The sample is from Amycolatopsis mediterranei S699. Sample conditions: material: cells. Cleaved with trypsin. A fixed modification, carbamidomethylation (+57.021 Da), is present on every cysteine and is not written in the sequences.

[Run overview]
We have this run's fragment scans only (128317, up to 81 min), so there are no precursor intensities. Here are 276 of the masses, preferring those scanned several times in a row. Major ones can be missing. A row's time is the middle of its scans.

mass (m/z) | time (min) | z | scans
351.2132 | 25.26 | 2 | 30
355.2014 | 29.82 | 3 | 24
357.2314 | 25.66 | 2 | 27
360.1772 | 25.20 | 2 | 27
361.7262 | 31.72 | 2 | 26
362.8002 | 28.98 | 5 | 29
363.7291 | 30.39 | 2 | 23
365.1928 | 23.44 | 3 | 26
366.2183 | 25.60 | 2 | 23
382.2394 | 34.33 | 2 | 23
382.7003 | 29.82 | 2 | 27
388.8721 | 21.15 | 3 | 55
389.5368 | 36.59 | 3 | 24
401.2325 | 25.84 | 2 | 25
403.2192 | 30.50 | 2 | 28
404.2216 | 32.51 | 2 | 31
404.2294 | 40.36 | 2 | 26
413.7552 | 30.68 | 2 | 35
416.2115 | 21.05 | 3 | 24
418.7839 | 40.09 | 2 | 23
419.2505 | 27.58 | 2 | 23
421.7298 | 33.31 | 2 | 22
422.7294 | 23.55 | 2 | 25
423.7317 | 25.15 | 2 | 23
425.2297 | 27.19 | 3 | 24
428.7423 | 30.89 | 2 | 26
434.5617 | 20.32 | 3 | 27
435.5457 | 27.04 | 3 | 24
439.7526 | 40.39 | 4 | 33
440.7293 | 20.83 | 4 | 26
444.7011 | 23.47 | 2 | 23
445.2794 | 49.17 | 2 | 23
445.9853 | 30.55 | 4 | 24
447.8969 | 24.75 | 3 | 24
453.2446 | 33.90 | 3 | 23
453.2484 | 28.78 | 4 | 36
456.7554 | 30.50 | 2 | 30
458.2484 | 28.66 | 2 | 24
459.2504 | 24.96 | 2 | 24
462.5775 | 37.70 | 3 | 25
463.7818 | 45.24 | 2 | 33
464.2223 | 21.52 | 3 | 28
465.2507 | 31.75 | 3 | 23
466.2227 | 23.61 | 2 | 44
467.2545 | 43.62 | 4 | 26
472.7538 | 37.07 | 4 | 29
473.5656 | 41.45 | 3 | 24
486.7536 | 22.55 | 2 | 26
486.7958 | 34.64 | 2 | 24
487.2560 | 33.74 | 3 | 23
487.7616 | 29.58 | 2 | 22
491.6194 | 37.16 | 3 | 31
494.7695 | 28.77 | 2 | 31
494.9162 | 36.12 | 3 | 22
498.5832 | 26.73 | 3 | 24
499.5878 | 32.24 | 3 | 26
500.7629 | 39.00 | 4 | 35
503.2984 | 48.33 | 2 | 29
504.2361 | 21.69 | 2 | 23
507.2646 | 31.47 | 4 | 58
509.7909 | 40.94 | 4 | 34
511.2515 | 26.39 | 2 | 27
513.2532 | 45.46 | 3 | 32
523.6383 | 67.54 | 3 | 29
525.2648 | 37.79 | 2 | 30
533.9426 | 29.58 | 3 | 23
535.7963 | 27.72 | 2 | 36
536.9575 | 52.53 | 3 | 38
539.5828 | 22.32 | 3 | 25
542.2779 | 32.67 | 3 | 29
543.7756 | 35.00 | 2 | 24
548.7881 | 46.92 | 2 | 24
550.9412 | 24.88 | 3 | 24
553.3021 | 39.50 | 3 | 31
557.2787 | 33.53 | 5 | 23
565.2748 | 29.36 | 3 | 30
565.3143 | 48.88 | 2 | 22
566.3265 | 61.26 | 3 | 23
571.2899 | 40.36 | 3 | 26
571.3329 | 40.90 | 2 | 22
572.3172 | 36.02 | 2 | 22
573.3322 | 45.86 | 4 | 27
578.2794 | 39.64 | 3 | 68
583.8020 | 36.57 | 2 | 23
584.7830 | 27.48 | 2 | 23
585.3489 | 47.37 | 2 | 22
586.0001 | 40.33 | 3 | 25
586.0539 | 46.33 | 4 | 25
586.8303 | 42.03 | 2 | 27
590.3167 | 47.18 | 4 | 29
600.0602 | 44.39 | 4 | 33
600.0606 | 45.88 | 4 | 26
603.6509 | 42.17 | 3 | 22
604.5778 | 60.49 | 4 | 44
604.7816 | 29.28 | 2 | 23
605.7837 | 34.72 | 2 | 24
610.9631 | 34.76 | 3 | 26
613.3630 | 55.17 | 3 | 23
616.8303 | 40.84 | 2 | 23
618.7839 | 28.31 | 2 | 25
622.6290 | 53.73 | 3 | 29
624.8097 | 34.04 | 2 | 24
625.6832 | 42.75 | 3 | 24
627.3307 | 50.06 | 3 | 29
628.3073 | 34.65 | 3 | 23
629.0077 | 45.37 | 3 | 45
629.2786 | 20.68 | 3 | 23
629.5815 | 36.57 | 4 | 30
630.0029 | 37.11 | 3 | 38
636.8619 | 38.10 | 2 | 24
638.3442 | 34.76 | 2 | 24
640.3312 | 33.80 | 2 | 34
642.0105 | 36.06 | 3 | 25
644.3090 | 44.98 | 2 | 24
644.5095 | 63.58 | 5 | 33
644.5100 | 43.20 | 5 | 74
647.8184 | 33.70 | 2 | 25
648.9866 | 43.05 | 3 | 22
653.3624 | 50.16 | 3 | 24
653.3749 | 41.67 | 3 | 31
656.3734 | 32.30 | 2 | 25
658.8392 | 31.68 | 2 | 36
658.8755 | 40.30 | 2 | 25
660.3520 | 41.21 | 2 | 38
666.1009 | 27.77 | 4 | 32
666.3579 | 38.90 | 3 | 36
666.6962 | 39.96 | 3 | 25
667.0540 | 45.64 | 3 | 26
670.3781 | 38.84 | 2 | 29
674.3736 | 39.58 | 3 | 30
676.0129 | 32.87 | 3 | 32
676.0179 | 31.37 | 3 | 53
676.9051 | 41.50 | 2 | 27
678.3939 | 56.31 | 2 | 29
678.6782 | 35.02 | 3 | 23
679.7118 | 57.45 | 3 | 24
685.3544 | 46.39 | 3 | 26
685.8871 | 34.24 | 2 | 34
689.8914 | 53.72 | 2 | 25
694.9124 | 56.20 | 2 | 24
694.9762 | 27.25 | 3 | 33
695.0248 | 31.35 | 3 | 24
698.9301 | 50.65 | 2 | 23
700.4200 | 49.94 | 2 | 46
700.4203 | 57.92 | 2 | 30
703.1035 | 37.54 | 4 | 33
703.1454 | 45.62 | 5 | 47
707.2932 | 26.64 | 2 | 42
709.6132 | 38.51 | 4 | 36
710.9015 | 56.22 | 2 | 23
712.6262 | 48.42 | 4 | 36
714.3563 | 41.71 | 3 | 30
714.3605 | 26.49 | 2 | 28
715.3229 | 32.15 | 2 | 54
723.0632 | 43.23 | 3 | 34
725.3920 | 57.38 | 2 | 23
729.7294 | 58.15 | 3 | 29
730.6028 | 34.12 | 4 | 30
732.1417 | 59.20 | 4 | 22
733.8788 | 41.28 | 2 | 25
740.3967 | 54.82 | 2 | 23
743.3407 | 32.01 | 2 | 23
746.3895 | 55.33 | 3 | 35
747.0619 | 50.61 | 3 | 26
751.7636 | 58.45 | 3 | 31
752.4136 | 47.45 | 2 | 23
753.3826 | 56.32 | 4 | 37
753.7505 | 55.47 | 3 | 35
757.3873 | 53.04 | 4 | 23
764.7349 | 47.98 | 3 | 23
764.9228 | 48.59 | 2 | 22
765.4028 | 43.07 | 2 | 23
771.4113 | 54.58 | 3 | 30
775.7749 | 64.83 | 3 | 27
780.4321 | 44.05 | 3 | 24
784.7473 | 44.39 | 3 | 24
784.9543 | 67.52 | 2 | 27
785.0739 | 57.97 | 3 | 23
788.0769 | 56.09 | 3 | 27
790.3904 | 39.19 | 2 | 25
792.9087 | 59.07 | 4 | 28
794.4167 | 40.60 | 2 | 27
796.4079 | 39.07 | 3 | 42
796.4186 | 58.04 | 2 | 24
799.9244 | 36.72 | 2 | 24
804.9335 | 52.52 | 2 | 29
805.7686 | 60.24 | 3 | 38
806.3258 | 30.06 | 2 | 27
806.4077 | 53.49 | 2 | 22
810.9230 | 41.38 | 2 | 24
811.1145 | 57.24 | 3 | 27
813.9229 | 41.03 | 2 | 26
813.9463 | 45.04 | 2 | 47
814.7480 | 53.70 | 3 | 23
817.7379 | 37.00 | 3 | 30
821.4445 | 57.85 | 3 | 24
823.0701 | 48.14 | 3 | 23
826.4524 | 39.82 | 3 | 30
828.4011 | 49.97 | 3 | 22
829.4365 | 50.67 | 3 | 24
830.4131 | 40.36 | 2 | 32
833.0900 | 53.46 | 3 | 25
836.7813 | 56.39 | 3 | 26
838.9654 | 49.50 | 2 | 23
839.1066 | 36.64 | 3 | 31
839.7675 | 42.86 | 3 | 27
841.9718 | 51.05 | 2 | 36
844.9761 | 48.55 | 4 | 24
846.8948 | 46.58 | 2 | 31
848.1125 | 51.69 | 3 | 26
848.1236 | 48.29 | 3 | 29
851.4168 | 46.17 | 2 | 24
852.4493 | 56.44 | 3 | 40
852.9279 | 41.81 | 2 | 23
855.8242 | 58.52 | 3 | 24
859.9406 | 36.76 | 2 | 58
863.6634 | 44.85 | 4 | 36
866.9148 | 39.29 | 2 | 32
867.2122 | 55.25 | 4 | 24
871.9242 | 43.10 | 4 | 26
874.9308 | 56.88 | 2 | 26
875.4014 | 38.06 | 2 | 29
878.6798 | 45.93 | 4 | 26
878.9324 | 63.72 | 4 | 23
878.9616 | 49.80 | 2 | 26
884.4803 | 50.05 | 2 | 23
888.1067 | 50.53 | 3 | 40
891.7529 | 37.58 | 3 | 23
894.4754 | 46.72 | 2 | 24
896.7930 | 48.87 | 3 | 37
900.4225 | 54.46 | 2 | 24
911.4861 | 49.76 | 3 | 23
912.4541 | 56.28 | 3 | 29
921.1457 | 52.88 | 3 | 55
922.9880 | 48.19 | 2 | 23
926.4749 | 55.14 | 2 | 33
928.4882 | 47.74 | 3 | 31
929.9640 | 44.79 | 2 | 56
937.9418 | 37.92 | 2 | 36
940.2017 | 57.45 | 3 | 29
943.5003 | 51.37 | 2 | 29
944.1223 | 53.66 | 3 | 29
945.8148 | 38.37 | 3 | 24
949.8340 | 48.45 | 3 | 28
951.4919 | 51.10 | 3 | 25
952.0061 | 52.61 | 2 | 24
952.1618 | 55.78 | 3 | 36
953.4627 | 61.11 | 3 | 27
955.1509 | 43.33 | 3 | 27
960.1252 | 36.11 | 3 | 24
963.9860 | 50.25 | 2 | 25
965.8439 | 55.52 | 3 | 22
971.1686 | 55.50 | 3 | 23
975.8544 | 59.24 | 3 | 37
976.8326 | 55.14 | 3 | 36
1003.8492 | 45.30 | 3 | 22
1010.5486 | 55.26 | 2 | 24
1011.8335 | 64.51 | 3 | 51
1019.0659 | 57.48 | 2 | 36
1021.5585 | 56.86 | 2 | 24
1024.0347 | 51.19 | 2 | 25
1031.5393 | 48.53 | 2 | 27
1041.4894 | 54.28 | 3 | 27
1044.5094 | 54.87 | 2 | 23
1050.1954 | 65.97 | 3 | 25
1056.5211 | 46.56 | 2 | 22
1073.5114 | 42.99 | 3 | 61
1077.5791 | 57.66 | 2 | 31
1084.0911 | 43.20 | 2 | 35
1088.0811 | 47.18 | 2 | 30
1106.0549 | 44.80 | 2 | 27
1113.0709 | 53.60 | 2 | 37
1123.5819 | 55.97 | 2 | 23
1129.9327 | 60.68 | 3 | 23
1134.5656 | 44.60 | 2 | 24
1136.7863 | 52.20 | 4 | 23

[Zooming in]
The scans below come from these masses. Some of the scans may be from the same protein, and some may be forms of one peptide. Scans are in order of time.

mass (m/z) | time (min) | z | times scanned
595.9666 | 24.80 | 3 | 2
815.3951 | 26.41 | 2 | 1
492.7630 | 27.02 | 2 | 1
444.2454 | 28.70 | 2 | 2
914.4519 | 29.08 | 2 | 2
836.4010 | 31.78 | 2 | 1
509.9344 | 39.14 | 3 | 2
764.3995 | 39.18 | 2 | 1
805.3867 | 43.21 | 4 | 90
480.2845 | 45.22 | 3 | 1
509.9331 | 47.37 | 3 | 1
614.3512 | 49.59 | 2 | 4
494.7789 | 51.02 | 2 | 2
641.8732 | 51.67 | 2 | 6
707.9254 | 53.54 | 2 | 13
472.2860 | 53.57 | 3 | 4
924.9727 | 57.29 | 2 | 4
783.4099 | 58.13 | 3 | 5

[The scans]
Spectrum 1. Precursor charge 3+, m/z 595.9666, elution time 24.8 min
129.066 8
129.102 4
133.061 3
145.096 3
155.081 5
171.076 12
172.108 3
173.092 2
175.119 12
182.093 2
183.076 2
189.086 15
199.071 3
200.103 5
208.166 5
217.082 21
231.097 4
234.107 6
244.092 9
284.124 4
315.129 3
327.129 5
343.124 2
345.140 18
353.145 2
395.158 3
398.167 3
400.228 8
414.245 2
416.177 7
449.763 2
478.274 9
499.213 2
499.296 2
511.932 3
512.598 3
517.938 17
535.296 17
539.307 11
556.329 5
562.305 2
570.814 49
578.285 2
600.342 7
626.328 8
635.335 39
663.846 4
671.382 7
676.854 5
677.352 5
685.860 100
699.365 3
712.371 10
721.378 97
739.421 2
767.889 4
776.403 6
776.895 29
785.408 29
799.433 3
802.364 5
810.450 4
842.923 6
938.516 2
Annotated peaks:
| m/z | ion |
|---|---|
| 175.119 | y1 +R |
| 556.329 | y4 +PQR |
| 414.245 | y7^2+ +ATV |
| 449.763 | y8^2+ +A |
| 478.274 | y9^2+ +G |
| 535.296 | y10^2+ +N |
| 570.814 | y11^2+ +A |
| 635.335 | y12^2+ +E |
| 685.860 | y13^2+ +T |
| 721.378 | y14^2+ +A |
| 785.408 | y15^2+ +Q |
| 842.923 | y16^2+ +D |
| 217.082 | b2 +TD |
| 345.140 | b3 +Q |
| 416.177 | b4 +A |
| 539.307 | y4-NH3 |
| 739.421 | y6-NH3 |
| 810.450 | y7-NH3 |
| 938.516 | y9-NH3 |
| 562.305 | y11-NH3^2+ |
| 626.328 | y12-H2O^2+ |
| 676.854 | y13-H2O^2+ |
| 677.352 | y13-NH3^2+ |
| 712.371 | y14-H2O^2+ |
| 776.403 | y15-H2O^2+ |
| 776.895 | y15-NH3^2+ |
| 199.071 | b2-H2O |
| 327.129 | b3-H2O |
| 398.167 | b4-H2O |
| 499.213 | b5-H2O |
| 189.086 | a2 |
| 129.066 | int. GA |
| 145.096 | int. AT-CO |
| 155.081 | int. AT-H2O |
| 172.108 | int. QA-CO |
| 173.092 | int. AT |
| 200.103 | int. QA |
| 231.097 | int. TE |
| 244.092 | int. DQ |
| 315.129 | int. DQA |
Proposed peptides:
1) TDQATEANGAATVPQRR, probability 0.99

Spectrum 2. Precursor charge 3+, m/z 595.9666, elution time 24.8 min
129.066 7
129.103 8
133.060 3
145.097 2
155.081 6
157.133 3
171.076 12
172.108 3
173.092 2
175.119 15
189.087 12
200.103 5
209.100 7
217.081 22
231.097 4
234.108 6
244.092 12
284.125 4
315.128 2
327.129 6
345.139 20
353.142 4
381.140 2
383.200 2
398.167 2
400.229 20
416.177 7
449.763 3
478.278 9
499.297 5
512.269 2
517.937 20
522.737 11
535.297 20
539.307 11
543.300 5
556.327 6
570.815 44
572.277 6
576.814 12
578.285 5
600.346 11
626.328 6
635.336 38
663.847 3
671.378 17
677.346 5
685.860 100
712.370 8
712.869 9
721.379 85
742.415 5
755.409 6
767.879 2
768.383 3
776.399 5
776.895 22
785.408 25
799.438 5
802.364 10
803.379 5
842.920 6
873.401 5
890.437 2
Same precursor as scan 1 and at about the same time. The peaks in common include that scan's y9^2+, y10^2+, y11^2+, y12^2+, y13^2+, y14^2+, y15^2+ and y16^2+.
Annotated peaks:
| m/z | ion |
|---|---|
| 175.119 | y1 +R |
| 556.327 | y4 +PQR |
| 449.763 | y8^2+ |
| 478.278 | y9^2+ +G |
| 535.297 | y10^2+ +N |
| 570.815 | y11^2+ +A |
| 635.336 | y12^2+ +E |
| 685.860 | y13^2+ +T |
| 721.379 | y14^2+ +A |
| 785.408 | y15^2+ +Q |
| 842.920 | y16^2+ +D |
| 217.081 | b2 +TD |
| 345.139 | b3 +Q |
| 416.177 | b4 +A |
| 539.307 | y4-NH3 |
| 626.328 | y12-H2O^2+ |
| 677.346 | y13-NH3^2+ |
| 712.370 | y14-H2O^2+ |
| 712.869 | y14-NH3^2+ |
| 776.399 | y15-H2O^2+ |
| 776.895 | y15-NH3^2+ |
| 327.129 | b3-H2O |
| 398.167 | b4-H2O |
| 189.087 | a2 |
| 129.066 | int. GA |
| 145.097 | int. AT-CO |
| 155.081 | int. AT-H2O |
| 172.108 | int. QA-CO |
| 173.092 | int. AT |
| 200.103 | int. QA |
| 231.097 | int. TE |
| 244.092 | int. DQ |
| 315.128 | int. DQA |
Proposed peptides:
1) TDQATEANGAATVPQRR, probability 0.99

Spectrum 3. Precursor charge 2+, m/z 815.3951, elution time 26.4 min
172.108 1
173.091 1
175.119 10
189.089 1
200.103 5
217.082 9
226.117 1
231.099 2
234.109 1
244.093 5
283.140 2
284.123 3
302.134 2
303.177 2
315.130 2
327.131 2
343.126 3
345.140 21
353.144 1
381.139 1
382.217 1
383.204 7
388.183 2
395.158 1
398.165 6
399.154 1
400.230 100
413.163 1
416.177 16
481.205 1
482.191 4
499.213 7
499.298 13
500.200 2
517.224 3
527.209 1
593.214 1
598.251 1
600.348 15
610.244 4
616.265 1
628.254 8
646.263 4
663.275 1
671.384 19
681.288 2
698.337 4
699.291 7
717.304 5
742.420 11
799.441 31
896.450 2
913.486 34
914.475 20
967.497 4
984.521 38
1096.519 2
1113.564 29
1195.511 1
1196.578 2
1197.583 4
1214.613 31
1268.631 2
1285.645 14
Relative to scan 1, the neutral mass is about 156.10 Da lighter. The peaks in common include that scan's b2, b3, b4 and y1. Moved by the same mass: that scan's y4 to 400.230 (y3 here).
Annotated peaks:
| m/z | ion |
|---|---|
| 175.119 | y1 +R |
| 303.177 | y2 +Q |
| 400.230 | y3 +P |
| 499.298 | y4 +V |
| 600.348 | y5 +T |
| 671.384 | y6 +A |
| 742.420 | y7 +A |
| 799.441 | y8 +G |
| 913.486 | y9 +N |
| 984.521 | y10 +A |
| 1113.564 | y11 +E |
| 1214.613 | y12 +T |
| 1285.645 | y13 +A |
| 217.082 | b2 +TD |
| 345.140 | b3 +Q |
| 416.177 | b4 +A |
| 517.224 | b5 +T |
| 646.263 | b6 +E |
| 717.304 | b7 +A |
| 382.217 | y3-H2O |
| 383.204 | y3-NH3 |
| 896.450 | y9-NH3 |
| 967.497 | y10-NH3 |
| 1197.583 | y12-NH3 |
| 1268.631 | y13-NH3 |
| 327.131 | b3-H2O |
| 398.165 | b4-H2O |
| 399.154 | b4-NH3 |
| 499.213 | b5-H2O |
| 500.200 | b5-NH3 |
| 628.254 | b6-H2O |
| 699.291 | b7-H2O |
| 189.089 | a2 |
| 388.183 | a4 |
| 172.108 | int. QA-CO |
| 173.091 | int. AT |
| 200.103 | int. QA |
| 226.117 | int. PQ |
| 231.099 | int. TE |
| 244.093 | int. DQ |
| 284.123 | int. ATE-H2O |
| 302.134 | int. ATE |
| 315.130 | int. DQA |
Proposed peptides:
1) TDQATEANGAATVPQR, probability 0.99

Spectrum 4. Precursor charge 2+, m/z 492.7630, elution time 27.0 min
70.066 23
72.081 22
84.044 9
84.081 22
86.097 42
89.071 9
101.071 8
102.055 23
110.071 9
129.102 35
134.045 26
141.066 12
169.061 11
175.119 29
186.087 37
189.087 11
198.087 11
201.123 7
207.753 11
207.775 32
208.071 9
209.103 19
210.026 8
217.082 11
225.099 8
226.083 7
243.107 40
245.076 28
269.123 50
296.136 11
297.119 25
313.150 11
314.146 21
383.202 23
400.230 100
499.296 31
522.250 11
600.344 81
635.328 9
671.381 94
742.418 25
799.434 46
Compared with scan 3, this peptide measures about 645.26 Da lighter. The peaks in common include that scan's y1, y3, y4, y5, y6, y7 and y8.
Annotated peaks:
| m/z | ion |
|---|---|
| 175.119 | y1 +R |
| 400.230 | y3 +PQ |
| 499.296 | y4 +V |
| 600.344 | y5 +T |
| 671.381 | y6 +A |
| 742.418 | y7 +A |
| 799.434 | y8 +G |
| 186.087 | b2 +AN |
| 243.107 | b3 +G |
| 314.146 | b4 +A |
| 383.202 | y3-NH3 |
| 169.061 | b2-NH3 |
| 225.099 | b3-H2O |
| 226.083 | b3-NH3 |
| 296.136 | b4-H2O |
| 297.119 | b4-NH3 |
| 201.123 | int. TV |
| 70.066 | imm P |
| 72.081 | imm V |
| 84.044 | imm Q-NH3 |
| 101.071 | imm Q |
Proposed peptides:
1) ANGAATVPQR, probability 0.99

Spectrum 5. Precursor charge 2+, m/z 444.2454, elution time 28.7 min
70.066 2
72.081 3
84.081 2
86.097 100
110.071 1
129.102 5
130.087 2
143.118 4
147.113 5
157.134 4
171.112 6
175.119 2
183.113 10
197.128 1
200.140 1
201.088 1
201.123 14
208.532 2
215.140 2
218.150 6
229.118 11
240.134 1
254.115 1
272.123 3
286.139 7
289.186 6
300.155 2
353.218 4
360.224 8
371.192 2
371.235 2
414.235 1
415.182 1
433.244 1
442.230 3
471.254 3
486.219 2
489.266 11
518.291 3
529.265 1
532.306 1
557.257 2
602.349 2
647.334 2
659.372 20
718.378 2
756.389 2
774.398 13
Annotated peaks:
| m/z | ion |
|---|---|
| 147.113 | y1 +K |
| 218.150 | y2 +A |
| 289.186 | y3 +A |
| 360.224 | y4 +A |
| 489.266 | y5 +E |
| 602.349 | y6 +I |
| 659.372 | y7 +G |
| 774.398 | y8 +D |
| 229.118 | b2 +LD |
| 286.139 | b3 +G |
| 129.102 | y1-H2O |
| 130.087 | y1-NH3 |
| 200.140 | y2-H2O |
| 471.254 | y5-H2O |
| 756.389 | y8-H2O |
| 201.123 | a2 |
| 143.118 | int. GI-CO |
| 171.112 | int. GI |
| 201.088 | int. EA |
| 254.115 | int. EAA-H2O |
| 272.123 | int. EAA |
| 300.155 | int. GIE |
| 371.192 | int. GIEA |
| 415.182 | int. DGIE |
| 84.081 | imm K-NH3 |
| 86.097 | imm L/I |
Proposed peptides:
1) LDGIEAAAK, probability 0.99

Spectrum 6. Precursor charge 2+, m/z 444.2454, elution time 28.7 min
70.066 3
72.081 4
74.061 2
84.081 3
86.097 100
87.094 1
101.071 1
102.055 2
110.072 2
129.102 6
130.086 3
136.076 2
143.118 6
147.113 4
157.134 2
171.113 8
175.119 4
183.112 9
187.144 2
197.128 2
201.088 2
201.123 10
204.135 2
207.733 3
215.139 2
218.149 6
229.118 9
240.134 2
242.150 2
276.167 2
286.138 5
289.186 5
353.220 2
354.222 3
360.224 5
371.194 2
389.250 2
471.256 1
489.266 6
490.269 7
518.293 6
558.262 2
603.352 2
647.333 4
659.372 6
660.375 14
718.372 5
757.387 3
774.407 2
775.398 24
Same precursor as scan 5 and at about the same time. Shared peaks include that scan's b2, b3, y1, y2, y3, y4, y5 and y7.
Annotated peaks:
| m/z | ion |
|---|---|
| 147.113 | y1 +K |
| 218.149 | y2 +A |
| 289.186 | y3 +A |
| 360.224 | y4 +A |
| 489.266 | y5 +E |
| 659.372 | y7 +GI |
| 229.118 | b2 +LD |
| 286.138 | b3 +G |
| 129.102 | y1-H2O |
| 130.086 | y1-NH3 |
| 471.256 | y5-H2O |
| 201.123 | a2 |
| 201.088 | int. EA |
| 84.081 | imm K-NH3 |
| 86.097 | imm L/I |
| 102.055 | imm E |
Proposed peptides:
1) LDGIEAAAK, probability 0.99
Likely also present: LGAEEITR (2+), giving b2 171.113, y1 175.119, b3 242.150, y2 276.167, b4 371.194, y3 389.250, y4 518.293, y5 647.333, y6 718.372, y7 775.398

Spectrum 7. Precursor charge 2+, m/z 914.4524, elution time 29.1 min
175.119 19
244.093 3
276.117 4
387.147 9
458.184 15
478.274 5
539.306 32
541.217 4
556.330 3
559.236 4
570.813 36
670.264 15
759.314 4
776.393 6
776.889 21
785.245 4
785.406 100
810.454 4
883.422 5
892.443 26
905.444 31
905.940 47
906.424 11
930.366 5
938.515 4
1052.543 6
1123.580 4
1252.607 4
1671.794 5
Compared with scan 1, this peptide measures about 42.01 Da heavier. The peaks in common include that scan's y1, y4, y9^2+, y11^2+ and y15^2+. Shifted by that mass: scan 1's b3 to 387.147, b4 to 458.184.
Annotated peaks:
| m/z | ion |
|---|---|
| 175.119 | y1 +R |
| 556.330 | y4 +PQR |
| 478.274 | y9^2+ |
| 570.813 | y11^2+ +AN |
| 785.406 | y15^2+ |
| 387.147 | b3 +[Acetyl]-TDQ |
| 458.184 | b4 +A |
| 559.236 | b5 +T |
| 759.314 | b7 +EA |
| 539.306 | y4-NH3 |
| 810.454 | y7-NH3 |
| 938.515 | y9-NH3 |
| 776.393 | y15-H2O^2+ |
| 776.889 | y15-NH3^2+ |
| 670.264 | b6-H2O |
| 905.444 | parent-H2O^2+ |
| 905.940 | parent-NH3^2+ |
| 244.093 | int. DQ |
Proposed peptides:
1) [Acetyl]-TDQATEANGAATVPQRR, probability 0.99

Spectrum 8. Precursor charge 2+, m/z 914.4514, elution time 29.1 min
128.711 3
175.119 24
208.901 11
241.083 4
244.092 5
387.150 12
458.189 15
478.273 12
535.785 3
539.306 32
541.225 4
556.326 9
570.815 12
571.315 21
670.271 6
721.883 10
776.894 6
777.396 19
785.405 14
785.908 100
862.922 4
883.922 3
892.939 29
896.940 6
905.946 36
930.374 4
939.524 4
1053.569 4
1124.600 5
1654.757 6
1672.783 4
Same precursor as scan 7 and at about the same time. Recurring here: scan 7's b3, b4, y1, y4, y9^2+, y11^2+ and y15^2+.
Annotated peaks:
| m/z | ion |
|---|---|
| 175.119 | y1 +R |
| 556.326 | y4 +PQR |
| 478.273 | y9^2+ |
| 570.815 | y11^2+ +AN |
| 785.405 | y15^2+ |
| 387.150 | b3 +[Acetyl]-TDQ |
| 458.189 | b4 +A |
| 930.374 | b9 |
| 539.306 | y4-NH3 |
| 776.894 | y15-NH3^2+ |
| 241.083 | b2-H2O |
| 541.225 | b5-H2O |
| 670.271 | b6-H2O |
| 905.946 | parent-NH3^2+ |
| 244.092 | int. DQ |
Proposed peptides:
1) [Acetyl]-TDQATEANGAATVPQRR, probability 0.99

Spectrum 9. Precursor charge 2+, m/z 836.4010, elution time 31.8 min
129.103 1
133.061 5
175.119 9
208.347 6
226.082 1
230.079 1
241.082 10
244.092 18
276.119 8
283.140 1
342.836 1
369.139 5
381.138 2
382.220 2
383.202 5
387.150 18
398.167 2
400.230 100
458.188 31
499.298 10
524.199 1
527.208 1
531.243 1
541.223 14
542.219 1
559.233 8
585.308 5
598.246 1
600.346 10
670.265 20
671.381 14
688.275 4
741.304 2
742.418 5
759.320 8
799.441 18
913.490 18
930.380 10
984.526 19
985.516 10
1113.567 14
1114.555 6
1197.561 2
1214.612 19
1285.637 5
Compared with scan 3, this peptide measures about 42.01 Da heavier. Recurring here: scan 3's y6, y7, y8, y9, y10, y11, y12 and y13. Shifted by that mass: scan 3's b3 to 387.150, b4 to 458.188, b5 to 559.233, b6 to 688.275, b7 to 759.320.
Annotated peaks:
| m/z | ion |
|---|---|
| 175.119 | y1 +R |
| 400.230 | y3 +PQ |
| 499.298 | y4 +V |
| 600.346 | y5 +T |
| 671.381 | y6 +A |
| 742.418 | y7 +A |
| 799.441 | y8 +G |
| 913.490 | y9 +N |
| 984.526 | y10 +A |
| 1113.567 | y11 +E |
| 1214.612 | y12 +T |
| 1285.637 | y13 +A |
| 387.150 | b3 +[Acetyl]-TDQ |
| 458.188 | b4 +A |
| 559.233 | b5 +T |
| 688.275 | b6 +E |
| 759.320 | b7 +A |
| 930.380 | b9 +NG |
| 382.220 | y3-H2O |
| 383.202 | y3-NH3 |
| 241.082 | b2-H2O |
| 369.139 | b3-H2O |
| 541.223 | b5-H2O |
| 670.265 | b6-H2O |
| 741.304 | b7-H2O |
| 531.243 | a5 |
| 244.092 | int. DQ |
Proposed peptides:
1) [Acetyl]-TDQATEANGAATVPQR, probability 0.99

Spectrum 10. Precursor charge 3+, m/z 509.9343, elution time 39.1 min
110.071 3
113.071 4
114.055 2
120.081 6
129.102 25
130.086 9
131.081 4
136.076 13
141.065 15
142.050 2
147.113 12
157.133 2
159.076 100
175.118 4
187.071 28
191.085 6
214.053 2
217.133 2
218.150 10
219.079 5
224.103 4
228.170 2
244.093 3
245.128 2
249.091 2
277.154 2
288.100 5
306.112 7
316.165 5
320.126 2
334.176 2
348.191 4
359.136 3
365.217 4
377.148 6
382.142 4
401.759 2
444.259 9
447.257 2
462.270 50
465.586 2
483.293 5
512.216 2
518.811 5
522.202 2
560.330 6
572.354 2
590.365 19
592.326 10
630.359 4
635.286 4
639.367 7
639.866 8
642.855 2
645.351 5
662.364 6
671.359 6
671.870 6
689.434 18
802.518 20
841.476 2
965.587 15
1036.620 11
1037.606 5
Annotated peaks:
| m/z | ion |
|---|---|
| 147.113 | y1 +K |
| 218.150 | y2 +A |
| 365.217 | y3 +F |
| 462.270 | y4 +P |
| 590.365 | y5 +K |
| 689.434 | y6 +V |
| 802.518 | y7 +L |
| 401.759 | y7^2+ |
| 965.587 | y8 +Y |
| 483.293 | y8^2+ |
| 1036.620 | y9 +A |
| 518.811 | y9^2+ |
| 592.326 | y10^2+ +M[Oxidation] |
| 642.855 | y11^2+ +T |
| 671.359 | y12^2+ +G |
| 187.071 | b2 +DA |
| 244.093 | b3 +G |
| 129.102 | y1-H2O |
| 130.086 | y1-NH3 |
| 348.191 | y3-NH3 |
| 444.259 | y4-H2O |
| 560.330 | y10-CH4SO^2+ |
| 639.367 | y12-CH4SO^2+ |
| 662.364 | y12-H2O^2+ |
| 159.076 | a2 |
| 191.085 | int. M[Oxidation]A-CO |
| 217.133 | int. PF-CO |
| 219.079 | int. M[Oxidation]A |
| 228.170 | int. VK |
| 245.128 | int. PF |
| 249.091 | int. TM[Oxidation] |
| 277.154 | int. YL |
| 288.100 | int. GTM[Oxidation]-H2O |
| 306.112 | int. GTM[Oxidation] |
| 316.165 | int. PFA |
| 320.126 | int. TM[Oxidation]A |
| 377.148 | int. AGTM[Oxidation] |
| 382.142 | int. M[Oxidation]AY |
| 447.257 | int. AYLV |
| 120.081 | imm F |
| 136.076 | imm Y |
| 639.866 | y12-CH4SO^2+ M+1 |
Proposed peptides:
1) DAGTM[Oxidation]AYLVKPFAK, probability 0.99

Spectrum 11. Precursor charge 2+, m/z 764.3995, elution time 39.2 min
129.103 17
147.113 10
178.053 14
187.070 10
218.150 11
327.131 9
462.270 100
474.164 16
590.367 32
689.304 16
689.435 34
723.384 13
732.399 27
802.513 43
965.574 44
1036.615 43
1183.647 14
The same neutral mass as scan 10, in a different charge state and at about the same time. The peaks in common include scan 10's y1, y2, y4, y5, y6, y7, y8 and y9.
Annotated peaks:
| m/z | ion |
|---|---|
| 147.113 | y1 +K |
| 218.150 | y2 +A |
| 462.270 | y4 +PF |
| 590.367 | y5 +K |
| 689.435 | y6 +V |
| 802.513 | y7 +L |
| 965.574 | y8 +Y |
| 1036.615 | y9 +A |
| 1183.647 | y10 +M[Oxidation] |
| 187.070 | b2 +DA |
| 129.103 | y1-H2O |
| 327.131 | b4-H2O |
| 474.164 | b5-H2O |
| 732.399 | parent-CH4SO^2+ |
Proposed peptides:
1) DAGTM[Oxidation]AYLVKPFAK, probability 0.99

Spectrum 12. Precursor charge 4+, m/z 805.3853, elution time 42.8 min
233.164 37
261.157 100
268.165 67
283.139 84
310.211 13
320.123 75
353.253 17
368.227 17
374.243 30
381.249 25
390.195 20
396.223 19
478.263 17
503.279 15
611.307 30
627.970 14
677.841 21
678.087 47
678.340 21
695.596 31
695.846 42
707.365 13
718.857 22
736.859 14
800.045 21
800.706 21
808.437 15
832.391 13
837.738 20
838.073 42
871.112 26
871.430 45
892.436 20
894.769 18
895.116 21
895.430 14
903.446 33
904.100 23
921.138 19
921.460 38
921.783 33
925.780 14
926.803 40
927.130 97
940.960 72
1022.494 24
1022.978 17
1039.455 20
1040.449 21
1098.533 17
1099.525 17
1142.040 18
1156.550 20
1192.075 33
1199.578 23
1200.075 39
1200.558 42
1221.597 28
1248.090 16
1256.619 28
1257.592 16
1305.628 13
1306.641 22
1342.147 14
Annotated peaks: no assignments
Proposed peptides: unassigned

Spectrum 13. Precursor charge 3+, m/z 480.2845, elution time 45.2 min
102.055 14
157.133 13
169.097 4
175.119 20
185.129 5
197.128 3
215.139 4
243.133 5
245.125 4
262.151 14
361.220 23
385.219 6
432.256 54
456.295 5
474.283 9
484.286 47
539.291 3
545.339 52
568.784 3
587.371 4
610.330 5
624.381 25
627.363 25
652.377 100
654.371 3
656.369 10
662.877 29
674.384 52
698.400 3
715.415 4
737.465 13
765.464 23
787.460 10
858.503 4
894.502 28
Annotated peaks:
| m/z | ion |
|---|---|
| 175.119 | y1 +R |
| 262.151 | y2 +S |
| 361.220 | y3 +V |
| 432.256 | y4 +A |
| 545.339 | y5 +L |
| 674.384 | y6 +E |
| 787.460 | y7 +I |
| 858.503 | y8 +A |
| 385.219 | b3 +RDL |
| 484.286 | b4 +V |
| 652.377 | b6 +PA |
| 765.464 | b7 +I |
| 894.502 | b8 +E |
| 245.125 | y2-NH3 |
| 656.369 | y6-H2O |
| 456.295 | a4 |
| 624.381 | a6 |
| 737.465 | a7 |
| 474.283 | parent-H2O^3+ |
| 157.133 | int. AI-CO |
| 169.097 | int. PA |
| 185.129 | int. AI |
| 197.128 | int. VP |
| 215.139 | int. IE-CO |
| 243.133 | int. IE |
| 102.055 | imm E |
Proposed peptides:
1) RDLVPAIELAVSR, probability 0.99

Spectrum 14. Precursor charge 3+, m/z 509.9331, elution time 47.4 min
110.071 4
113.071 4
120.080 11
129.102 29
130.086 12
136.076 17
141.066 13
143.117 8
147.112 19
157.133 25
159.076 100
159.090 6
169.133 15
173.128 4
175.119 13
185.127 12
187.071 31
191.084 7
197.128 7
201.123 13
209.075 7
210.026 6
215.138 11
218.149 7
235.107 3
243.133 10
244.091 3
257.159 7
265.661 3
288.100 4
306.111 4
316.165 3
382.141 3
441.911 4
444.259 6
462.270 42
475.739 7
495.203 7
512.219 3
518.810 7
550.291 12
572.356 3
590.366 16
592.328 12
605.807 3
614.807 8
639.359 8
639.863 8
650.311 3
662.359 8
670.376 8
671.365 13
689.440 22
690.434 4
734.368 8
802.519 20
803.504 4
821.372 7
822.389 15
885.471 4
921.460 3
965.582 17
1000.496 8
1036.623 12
The same precursor as scan 10, but 8 min later. Recurring here: scan 10's y5, y6, y7, y8, y9, y9^2+, y10^2+ and y12^2+.
Annotated peaks:
| m/z | ion |
|---|---|
| 147.112 | y1 +K |
| 218.149 | y2 +A |
| 462.270 | y4 +PF |
| 590.366 | y5 +K |
| 689.440 | y6 +V |
| 802.519 | y7 +L |
| 965.582 | y8 +Y |
| 1036.623 | y9 +A |
| 518.810 | y9^2+ |
| 592.328 | y10^2+ +M[Oxidation] |
| 671.365 | y12^2+ +GT |
| 187.071 | b2 +DA |
| 244.091 | b3 +G |
| 129.102 | y1-H2O |
| 130.086 | y1-NH3 |
| 201.123 | y2-NH3 |
| 444.259 | y4-H2O |
| 662.359 | y12-H2O^2+ |
| 159.076 | a2 |
| 235.107 | int. AY |
| 288.100 | int. GTM[Oxidation]-H2O |
| 306.111 | int. GTM[Oxidation] |
| 316.165 | int. PFA |
| 382.141 | int. M[Oxidation]AY |
| 120.080 | imm F |
| 136.076 | imm Y |
Proposed peptides:
1) DAGTM[Oxidation]AYLVKPFAK, probability 0.99

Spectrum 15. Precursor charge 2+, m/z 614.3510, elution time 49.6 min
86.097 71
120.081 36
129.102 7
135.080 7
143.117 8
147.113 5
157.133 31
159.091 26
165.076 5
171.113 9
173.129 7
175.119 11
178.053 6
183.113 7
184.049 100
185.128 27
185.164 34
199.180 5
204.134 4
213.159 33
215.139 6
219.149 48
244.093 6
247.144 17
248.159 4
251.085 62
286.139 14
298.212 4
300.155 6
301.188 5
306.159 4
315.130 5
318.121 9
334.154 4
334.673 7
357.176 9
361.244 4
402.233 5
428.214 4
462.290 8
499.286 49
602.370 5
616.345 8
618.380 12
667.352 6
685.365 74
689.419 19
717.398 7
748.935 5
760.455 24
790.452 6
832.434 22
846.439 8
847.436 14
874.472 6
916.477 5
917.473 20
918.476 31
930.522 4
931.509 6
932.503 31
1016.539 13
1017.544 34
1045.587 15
Annotated peaks:
| m/z | ion |
|---|---|
| 175.119 | y1 +R |
| 301.188 | y5^2+ |
| 916.477 | y8 +AED |
| 213.159 | b2 +VL |
| 185.164 | a2 |
| 86.097 | imm L/I |
Proposed peptides:
1) VLVAEDEALIR, probability 0.90

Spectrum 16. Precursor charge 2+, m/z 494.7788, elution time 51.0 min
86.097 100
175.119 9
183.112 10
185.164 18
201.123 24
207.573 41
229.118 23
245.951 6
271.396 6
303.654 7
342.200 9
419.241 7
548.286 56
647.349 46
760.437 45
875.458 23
Annotated peaks:
| m/z | ion |
|---|---|
| 175.119 | y1 +R |
| 419.241 | y3 +ML |
| 548.286 | y4 +E |
| 647.349 | y5 +V |
| 760.437 | y6 +L |
| 875.458 | y7 +D |
| 229.118 | b2 +LD |
| 342.200 | b3 +L |
| 201.123 | a2 |
| 86.097 | imm L/I |
Proposed peptides:
1) LDLVEMLR, probability 0.99

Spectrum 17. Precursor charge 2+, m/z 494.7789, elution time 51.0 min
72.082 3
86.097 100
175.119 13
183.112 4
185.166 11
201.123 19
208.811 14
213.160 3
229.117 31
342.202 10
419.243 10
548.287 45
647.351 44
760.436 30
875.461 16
Same precursor as scan 16 and at about the same time. The peaks in common include that scan's b2, b3, y1, y3, y4, y5, y6 and y7.
Annotated peaks:
| m/z | ion |
|---|---|
| 175.119 | y1 +R |
| 419.243 | y3 +ML |
| 548.287 | y4 +E |
| 647.351 | y5 +V |
| 760.436 | y6 +L |
| 875.461 | y7 +D |
| 229.117 | b2 +LD |
| 342.202 | b3 +L |
| 201.123 | a2 |
| 185.166 | int. LV-CO |
| 213.160 | int. LV |
| 72.082 | imm V |
| 86.097 | imm L/I |
Proposed peptides:
1) LDLVEMLR, probability 0.99

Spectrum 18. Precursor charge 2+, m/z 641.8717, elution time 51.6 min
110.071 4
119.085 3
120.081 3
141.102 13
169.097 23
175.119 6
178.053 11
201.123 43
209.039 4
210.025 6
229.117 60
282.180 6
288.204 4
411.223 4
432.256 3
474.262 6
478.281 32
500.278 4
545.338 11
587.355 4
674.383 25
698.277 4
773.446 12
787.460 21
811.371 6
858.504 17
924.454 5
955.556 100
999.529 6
Relative to scan 13, the neutral mass is about 156.10 Da lighter. Shared peaks include scan 13's y1, y4, y5, y6, y7 and y8. Shifted by that mass: that scan's b3 to 229.117 (b2 here).
Annotated peaks:
| m/z | ion |
|---|---|
| 175.119 | y1 +R |
| 432.256 | y4 +AVS |
| 545.338 | y5 +L |
| 674.383 | y6 +E |
| 787.460 | y7 +I |
| 858.504 | y8 +A |
| 955.556 | y9 +P |
| 478.281 | y9^2+ |
| 229.117 | b2 +DL |
| 201.123 | a2 |
| 141.102 | int. PA-CO |
| 169.097 | int. PA |
| 282.180 | int. PAI |
| 411.223 | int. PAIE |
Proposed peptides:
1) DLVPAIELAVSR, probability 0.99
Likely also present: WHSTGELLPESVLGELR (3+), giving y2 288.204, y4 474.262, y7 773.446, b7 811.371, b8 924.454

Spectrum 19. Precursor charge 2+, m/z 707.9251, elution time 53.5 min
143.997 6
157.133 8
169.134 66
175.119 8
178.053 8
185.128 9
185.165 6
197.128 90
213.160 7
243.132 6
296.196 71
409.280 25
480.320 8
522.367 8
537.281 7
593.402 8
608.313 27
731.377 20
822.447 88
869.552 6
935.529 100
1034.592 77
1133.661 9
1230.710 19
Annotated peaks:
| m/z | ion |
|---|---|
| 175.119 | y1 +R |
| 537.281 | y4 +FSQ |
| 608.313 | y5 +A |
| 822.447 | y7 +LT |
| 935.529 | y8 +I |
| 1034.592 | y9 +V |
| 1133.661 | y10 +V |
| 1230.710 | y11 +P |
| 185.128 | b2 +IA |
| 480.320 | b5 +PVV |
| 593.402 | b6 +I |
| 157.133 | a2 |
| 169.134 | int. PV-CO |
| 185.165 | int. VI-CO |
| 197.128 | int. PV |
| 213.160 | int. VI |
| 296.196 | int. PVV |
| 409.280 | int. PVVI |
| 522.367 | int. PVVIL |
Proposed peptides:
1) IAPVVILTAFSQR, probability 0.99

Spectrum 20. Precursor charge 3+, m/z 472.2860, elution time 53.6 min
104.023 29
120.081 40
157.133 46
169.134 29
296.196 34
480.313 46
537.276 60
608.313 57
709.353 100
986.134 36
Same neutral mass as scan 19, at another charge and at about the same time. The peaks in common include scan 19's b5, y4 and y5.
Annotated peaks:
| m/z | ion |
|---|---|
| 537.276 | y4 |
| 608.313 | y5 +A |
| 709.353 | y6 +T |
| 480.313 | b5 |
| 157.133 | a2 |
| 296.196 | int. PVV |
| 120.081 | imm F |
Proposed peptides:
1) IAPVVILTAFSQR, probability 0.90

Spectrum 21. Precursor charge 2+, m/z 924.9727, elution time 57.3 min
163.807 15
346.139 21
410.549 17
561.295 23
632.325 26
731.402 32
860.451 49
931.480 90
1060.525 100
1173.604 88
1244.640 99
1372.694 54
Annotated peaks:
| m/z | ion |
|---|---|
| 561.295 | y5 |
| 632.325 | y6 +A |
| 731.402 | y7 +V |
| 860.451 | y8 +E |
| 931.480 | y9 +A |
| 1060.525 | y10 +E |
| 1173.604 | y11 +L |
| 1244.640 | y12 +A |
| 1372.694 | y13 +Q |
| 346.139 | b3-H2O |
Proposed peptides:
1) FSELQALEAEVAGLTDR, probability 0.99

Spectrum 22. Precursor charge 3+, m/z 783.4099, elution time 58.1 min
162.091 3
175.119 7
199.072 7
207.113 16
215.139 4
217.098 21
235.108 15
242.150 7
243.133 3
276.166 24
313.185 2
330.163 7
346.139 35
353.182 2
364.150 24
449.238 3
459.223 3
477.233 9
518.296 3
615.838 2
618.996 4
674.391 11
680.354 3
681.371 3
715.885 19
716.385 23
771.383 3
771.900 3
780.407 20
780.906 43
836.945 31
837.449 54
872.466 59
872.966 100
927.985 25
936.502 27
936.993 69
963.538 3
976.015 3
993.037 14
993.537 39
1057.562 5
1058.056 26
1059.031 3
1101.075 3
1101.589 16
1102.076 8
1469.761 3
Annotated peaks:
| m/z | ion |
|---|---|
| 175.119 | y1 +R |
| 276.166 | y2 +T |
| 518.296 | y4 +LE |
| 674.391 | y5 +R |
| 615.838 | y11^2+ |
| 715.885 | y13^2+ +AE |
| 780.407 | y14^2+ +E |
| 836.945 | y15^2+ +L |
| 872.466 | y16^2+ +A |
| 936.502 | y17^2+ +Q |
| 993.037 | y18^2+ +L |
| 1057.562 | y19^2+ +E |
| 1101.075 | y20^2+ +S |
| 235.108 | b2 +FS |
| 364.150 | b3 +E |
| 477.233 | b4 +L |
| 771.900 | y14-NH3^2+ |
| 927.985 | y17-NH3^2+ |
| 217.098 | b2-H2O |
| 346.139 | b3-H2O |
| 459.223 | b4-H2O |
| 207.113 | a2 |
| 449.238 | a4 |
| 215.139 | int. LT |
| 242.150 | int. LQ |
| 243.133 | int. EL |
| 313.185 | int. LQA |
| 330.163 | int. SEL |
| 716.385 | y13^2+ M+1 |
| 837.449 | y15^2+ M+1 |
| 872.966 | y16^2+ M+1 |
Proposed peptides:
1) FSELQALEAEVAGLTDRLETR, probability 0.99

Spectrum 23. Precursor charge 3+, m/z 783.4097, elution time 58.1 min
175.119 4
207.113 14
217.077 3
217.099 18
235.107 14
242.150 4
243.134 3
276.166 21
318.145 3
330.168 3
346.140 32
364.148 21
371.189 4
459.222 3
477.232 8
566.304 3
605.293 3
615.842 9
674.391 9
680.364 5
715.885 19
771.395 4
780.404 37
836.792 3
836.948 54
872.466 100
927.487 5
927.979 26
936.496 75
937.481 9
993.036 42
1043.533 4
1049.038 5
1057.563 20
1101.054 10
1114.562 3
The same precursor as scan 22 and at about the same time. Recurring here: that scan's y11^2+, y13^2+, y14^2+, y15^2+, y16^2+, y17^2+, y18^2+ and y19^2+.
Annotated peaks:
| m/z | ion |
|---|---|
| 175.119 | y1 +R |
| 276.166 | y2 +T |
| 674.391 | y5 +RLE |
| 566.304 | y10^2+ |
| 615.842 | y11^2+ +V |
| 680.364 | y12^2+ +E |
| 715.885 | y13^2+ +A |
| 780.404 | y14^2+ +E |
| 836.948 | y15^2+ +L |
| 872.466 | y16^2+ +A |
| 936.496 | y17^2+ +Q |
| 993.036 | y18^2+ +L |
| 1057.563 | y19^2+ +E |
| 235.107 | b2 +FS |
| 364.148 | b3 +E |
| 477.232 | b4 +L |
| 605.293 | b5 +Q |
| 1043.533 | y9-NH3 |
| 927.487 | y17-H2O^2+ |
| 927.979 | y17-NH3^2+ |
| 1049.038 | y19-NH3^2+ |
| 217.099 | b2-H2O |
| 346.140 | b3-H2O |
| 459.222 | b4-H2O |
| 771.395 | b7-H2O |
| 207.113 | a2 |
| 242.150 | int. LQ |
| 243.134 | int. EL |
| 330.168 | int. SEL |
| 371.189 | int. ELQ |
Proposed peptides:
1) FSELQALEAEVAGLTDRLETR, probability 0.99

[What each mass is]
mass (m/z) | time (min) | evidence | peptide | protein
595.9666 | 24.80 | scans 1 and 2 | TDQATEANGAATVPQRR | Transcriptional regulatory protein PdtaR (A0A9R0P1X4)
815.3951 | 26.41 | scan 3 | TDQATEANGAATVPQR | Transcriptional regulatory protein PdtaR (A0A9R0P1X4)
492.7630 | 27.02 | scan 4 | ANGAATVPQR | Transcriptional regulatory protein PdtaR (A0A9R0P1X4)
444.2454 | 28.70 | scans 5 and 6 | LDGIEAAAK | Transcriptional regulatory protein PdtaR (A0A9R0P1X4)
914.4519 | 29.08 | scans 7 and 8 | [Acetyl]-TDQATEANGAATVPQRR | Transcriptional regulatory protein PdtaR (A0A9R0P1X4)
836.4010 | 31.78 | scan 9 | [Acetyl]-TDQATEANGAATVPQR | Transcriptional regulatory protein PdtaR (A0A9R0P1X4)
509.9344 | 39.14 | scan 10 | DAGTM[Oxidation]AYLVKPFAK | Transcriptional regulatory protein PdtaR (A0A9R0P1X4)
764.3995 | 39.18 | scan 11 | DAGTM[Oxidation]AYLVKPFAK | Transcriptional regulatory protein PdtaR (A0A9R0P1X4)
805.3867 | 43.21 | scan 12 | unlabelled | -
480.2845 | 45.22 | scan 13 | RDLVPAIELAVSR | Transcriptional regulatory protein PdtaR (A0A9R0P1X4)
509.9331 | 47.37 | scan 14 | DAGTM[Oxidation]AYLVKPFAK | Transcriptional regulatory protein PdtaR (A0A9R0P1X4)
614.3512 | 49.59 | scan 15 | VLVAEDEALIR | Transcriptional regulatory protein PdtaR (A0A9R0P1X4)
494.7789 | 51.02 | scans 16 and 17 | LDLVEMLR | Transcriptional regulatory protein PdtaR (A0A9R0P1X4)
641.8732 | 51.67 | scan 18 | DLVPAIELAVSR | Transcriptional regulatory protein PdtaR (A0A9R0P1X4)
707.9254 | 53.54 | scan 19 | IAPVVILTAFSQR | Transcriptional regulatory protein PdtaR (A0A9R0P1X4)
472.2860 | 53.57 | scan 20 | IAPVVILTAFSQR | Transcriptional regulatory protein PdtaR (A0A9R0P1X4)
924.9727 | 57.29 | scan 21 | FSELQALEAEVAGLTDR | Transcriptional regulatory protein PdtaR (A0A9R0P1X4)
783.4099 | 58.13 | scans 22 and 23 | FSELQALEAEVAGLTDRLETR | Transcriptional regulatory protein PdtaR (A0A9R0P1X4)

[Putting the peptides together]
- Scans 1, 2, 3, 4, 5, 6, 7, 8, 9, 10, 11, 13, 14, 15, 16, 17, 18, 19, 20, 21, 22 and 23: 12 peptides of Transcriptional regulatory protein PdtaR (RAM_31510, A0A9R0P1X4). These scans cover residues 2-37, 74-82, 88-100 and 108-155 of its 204 residues.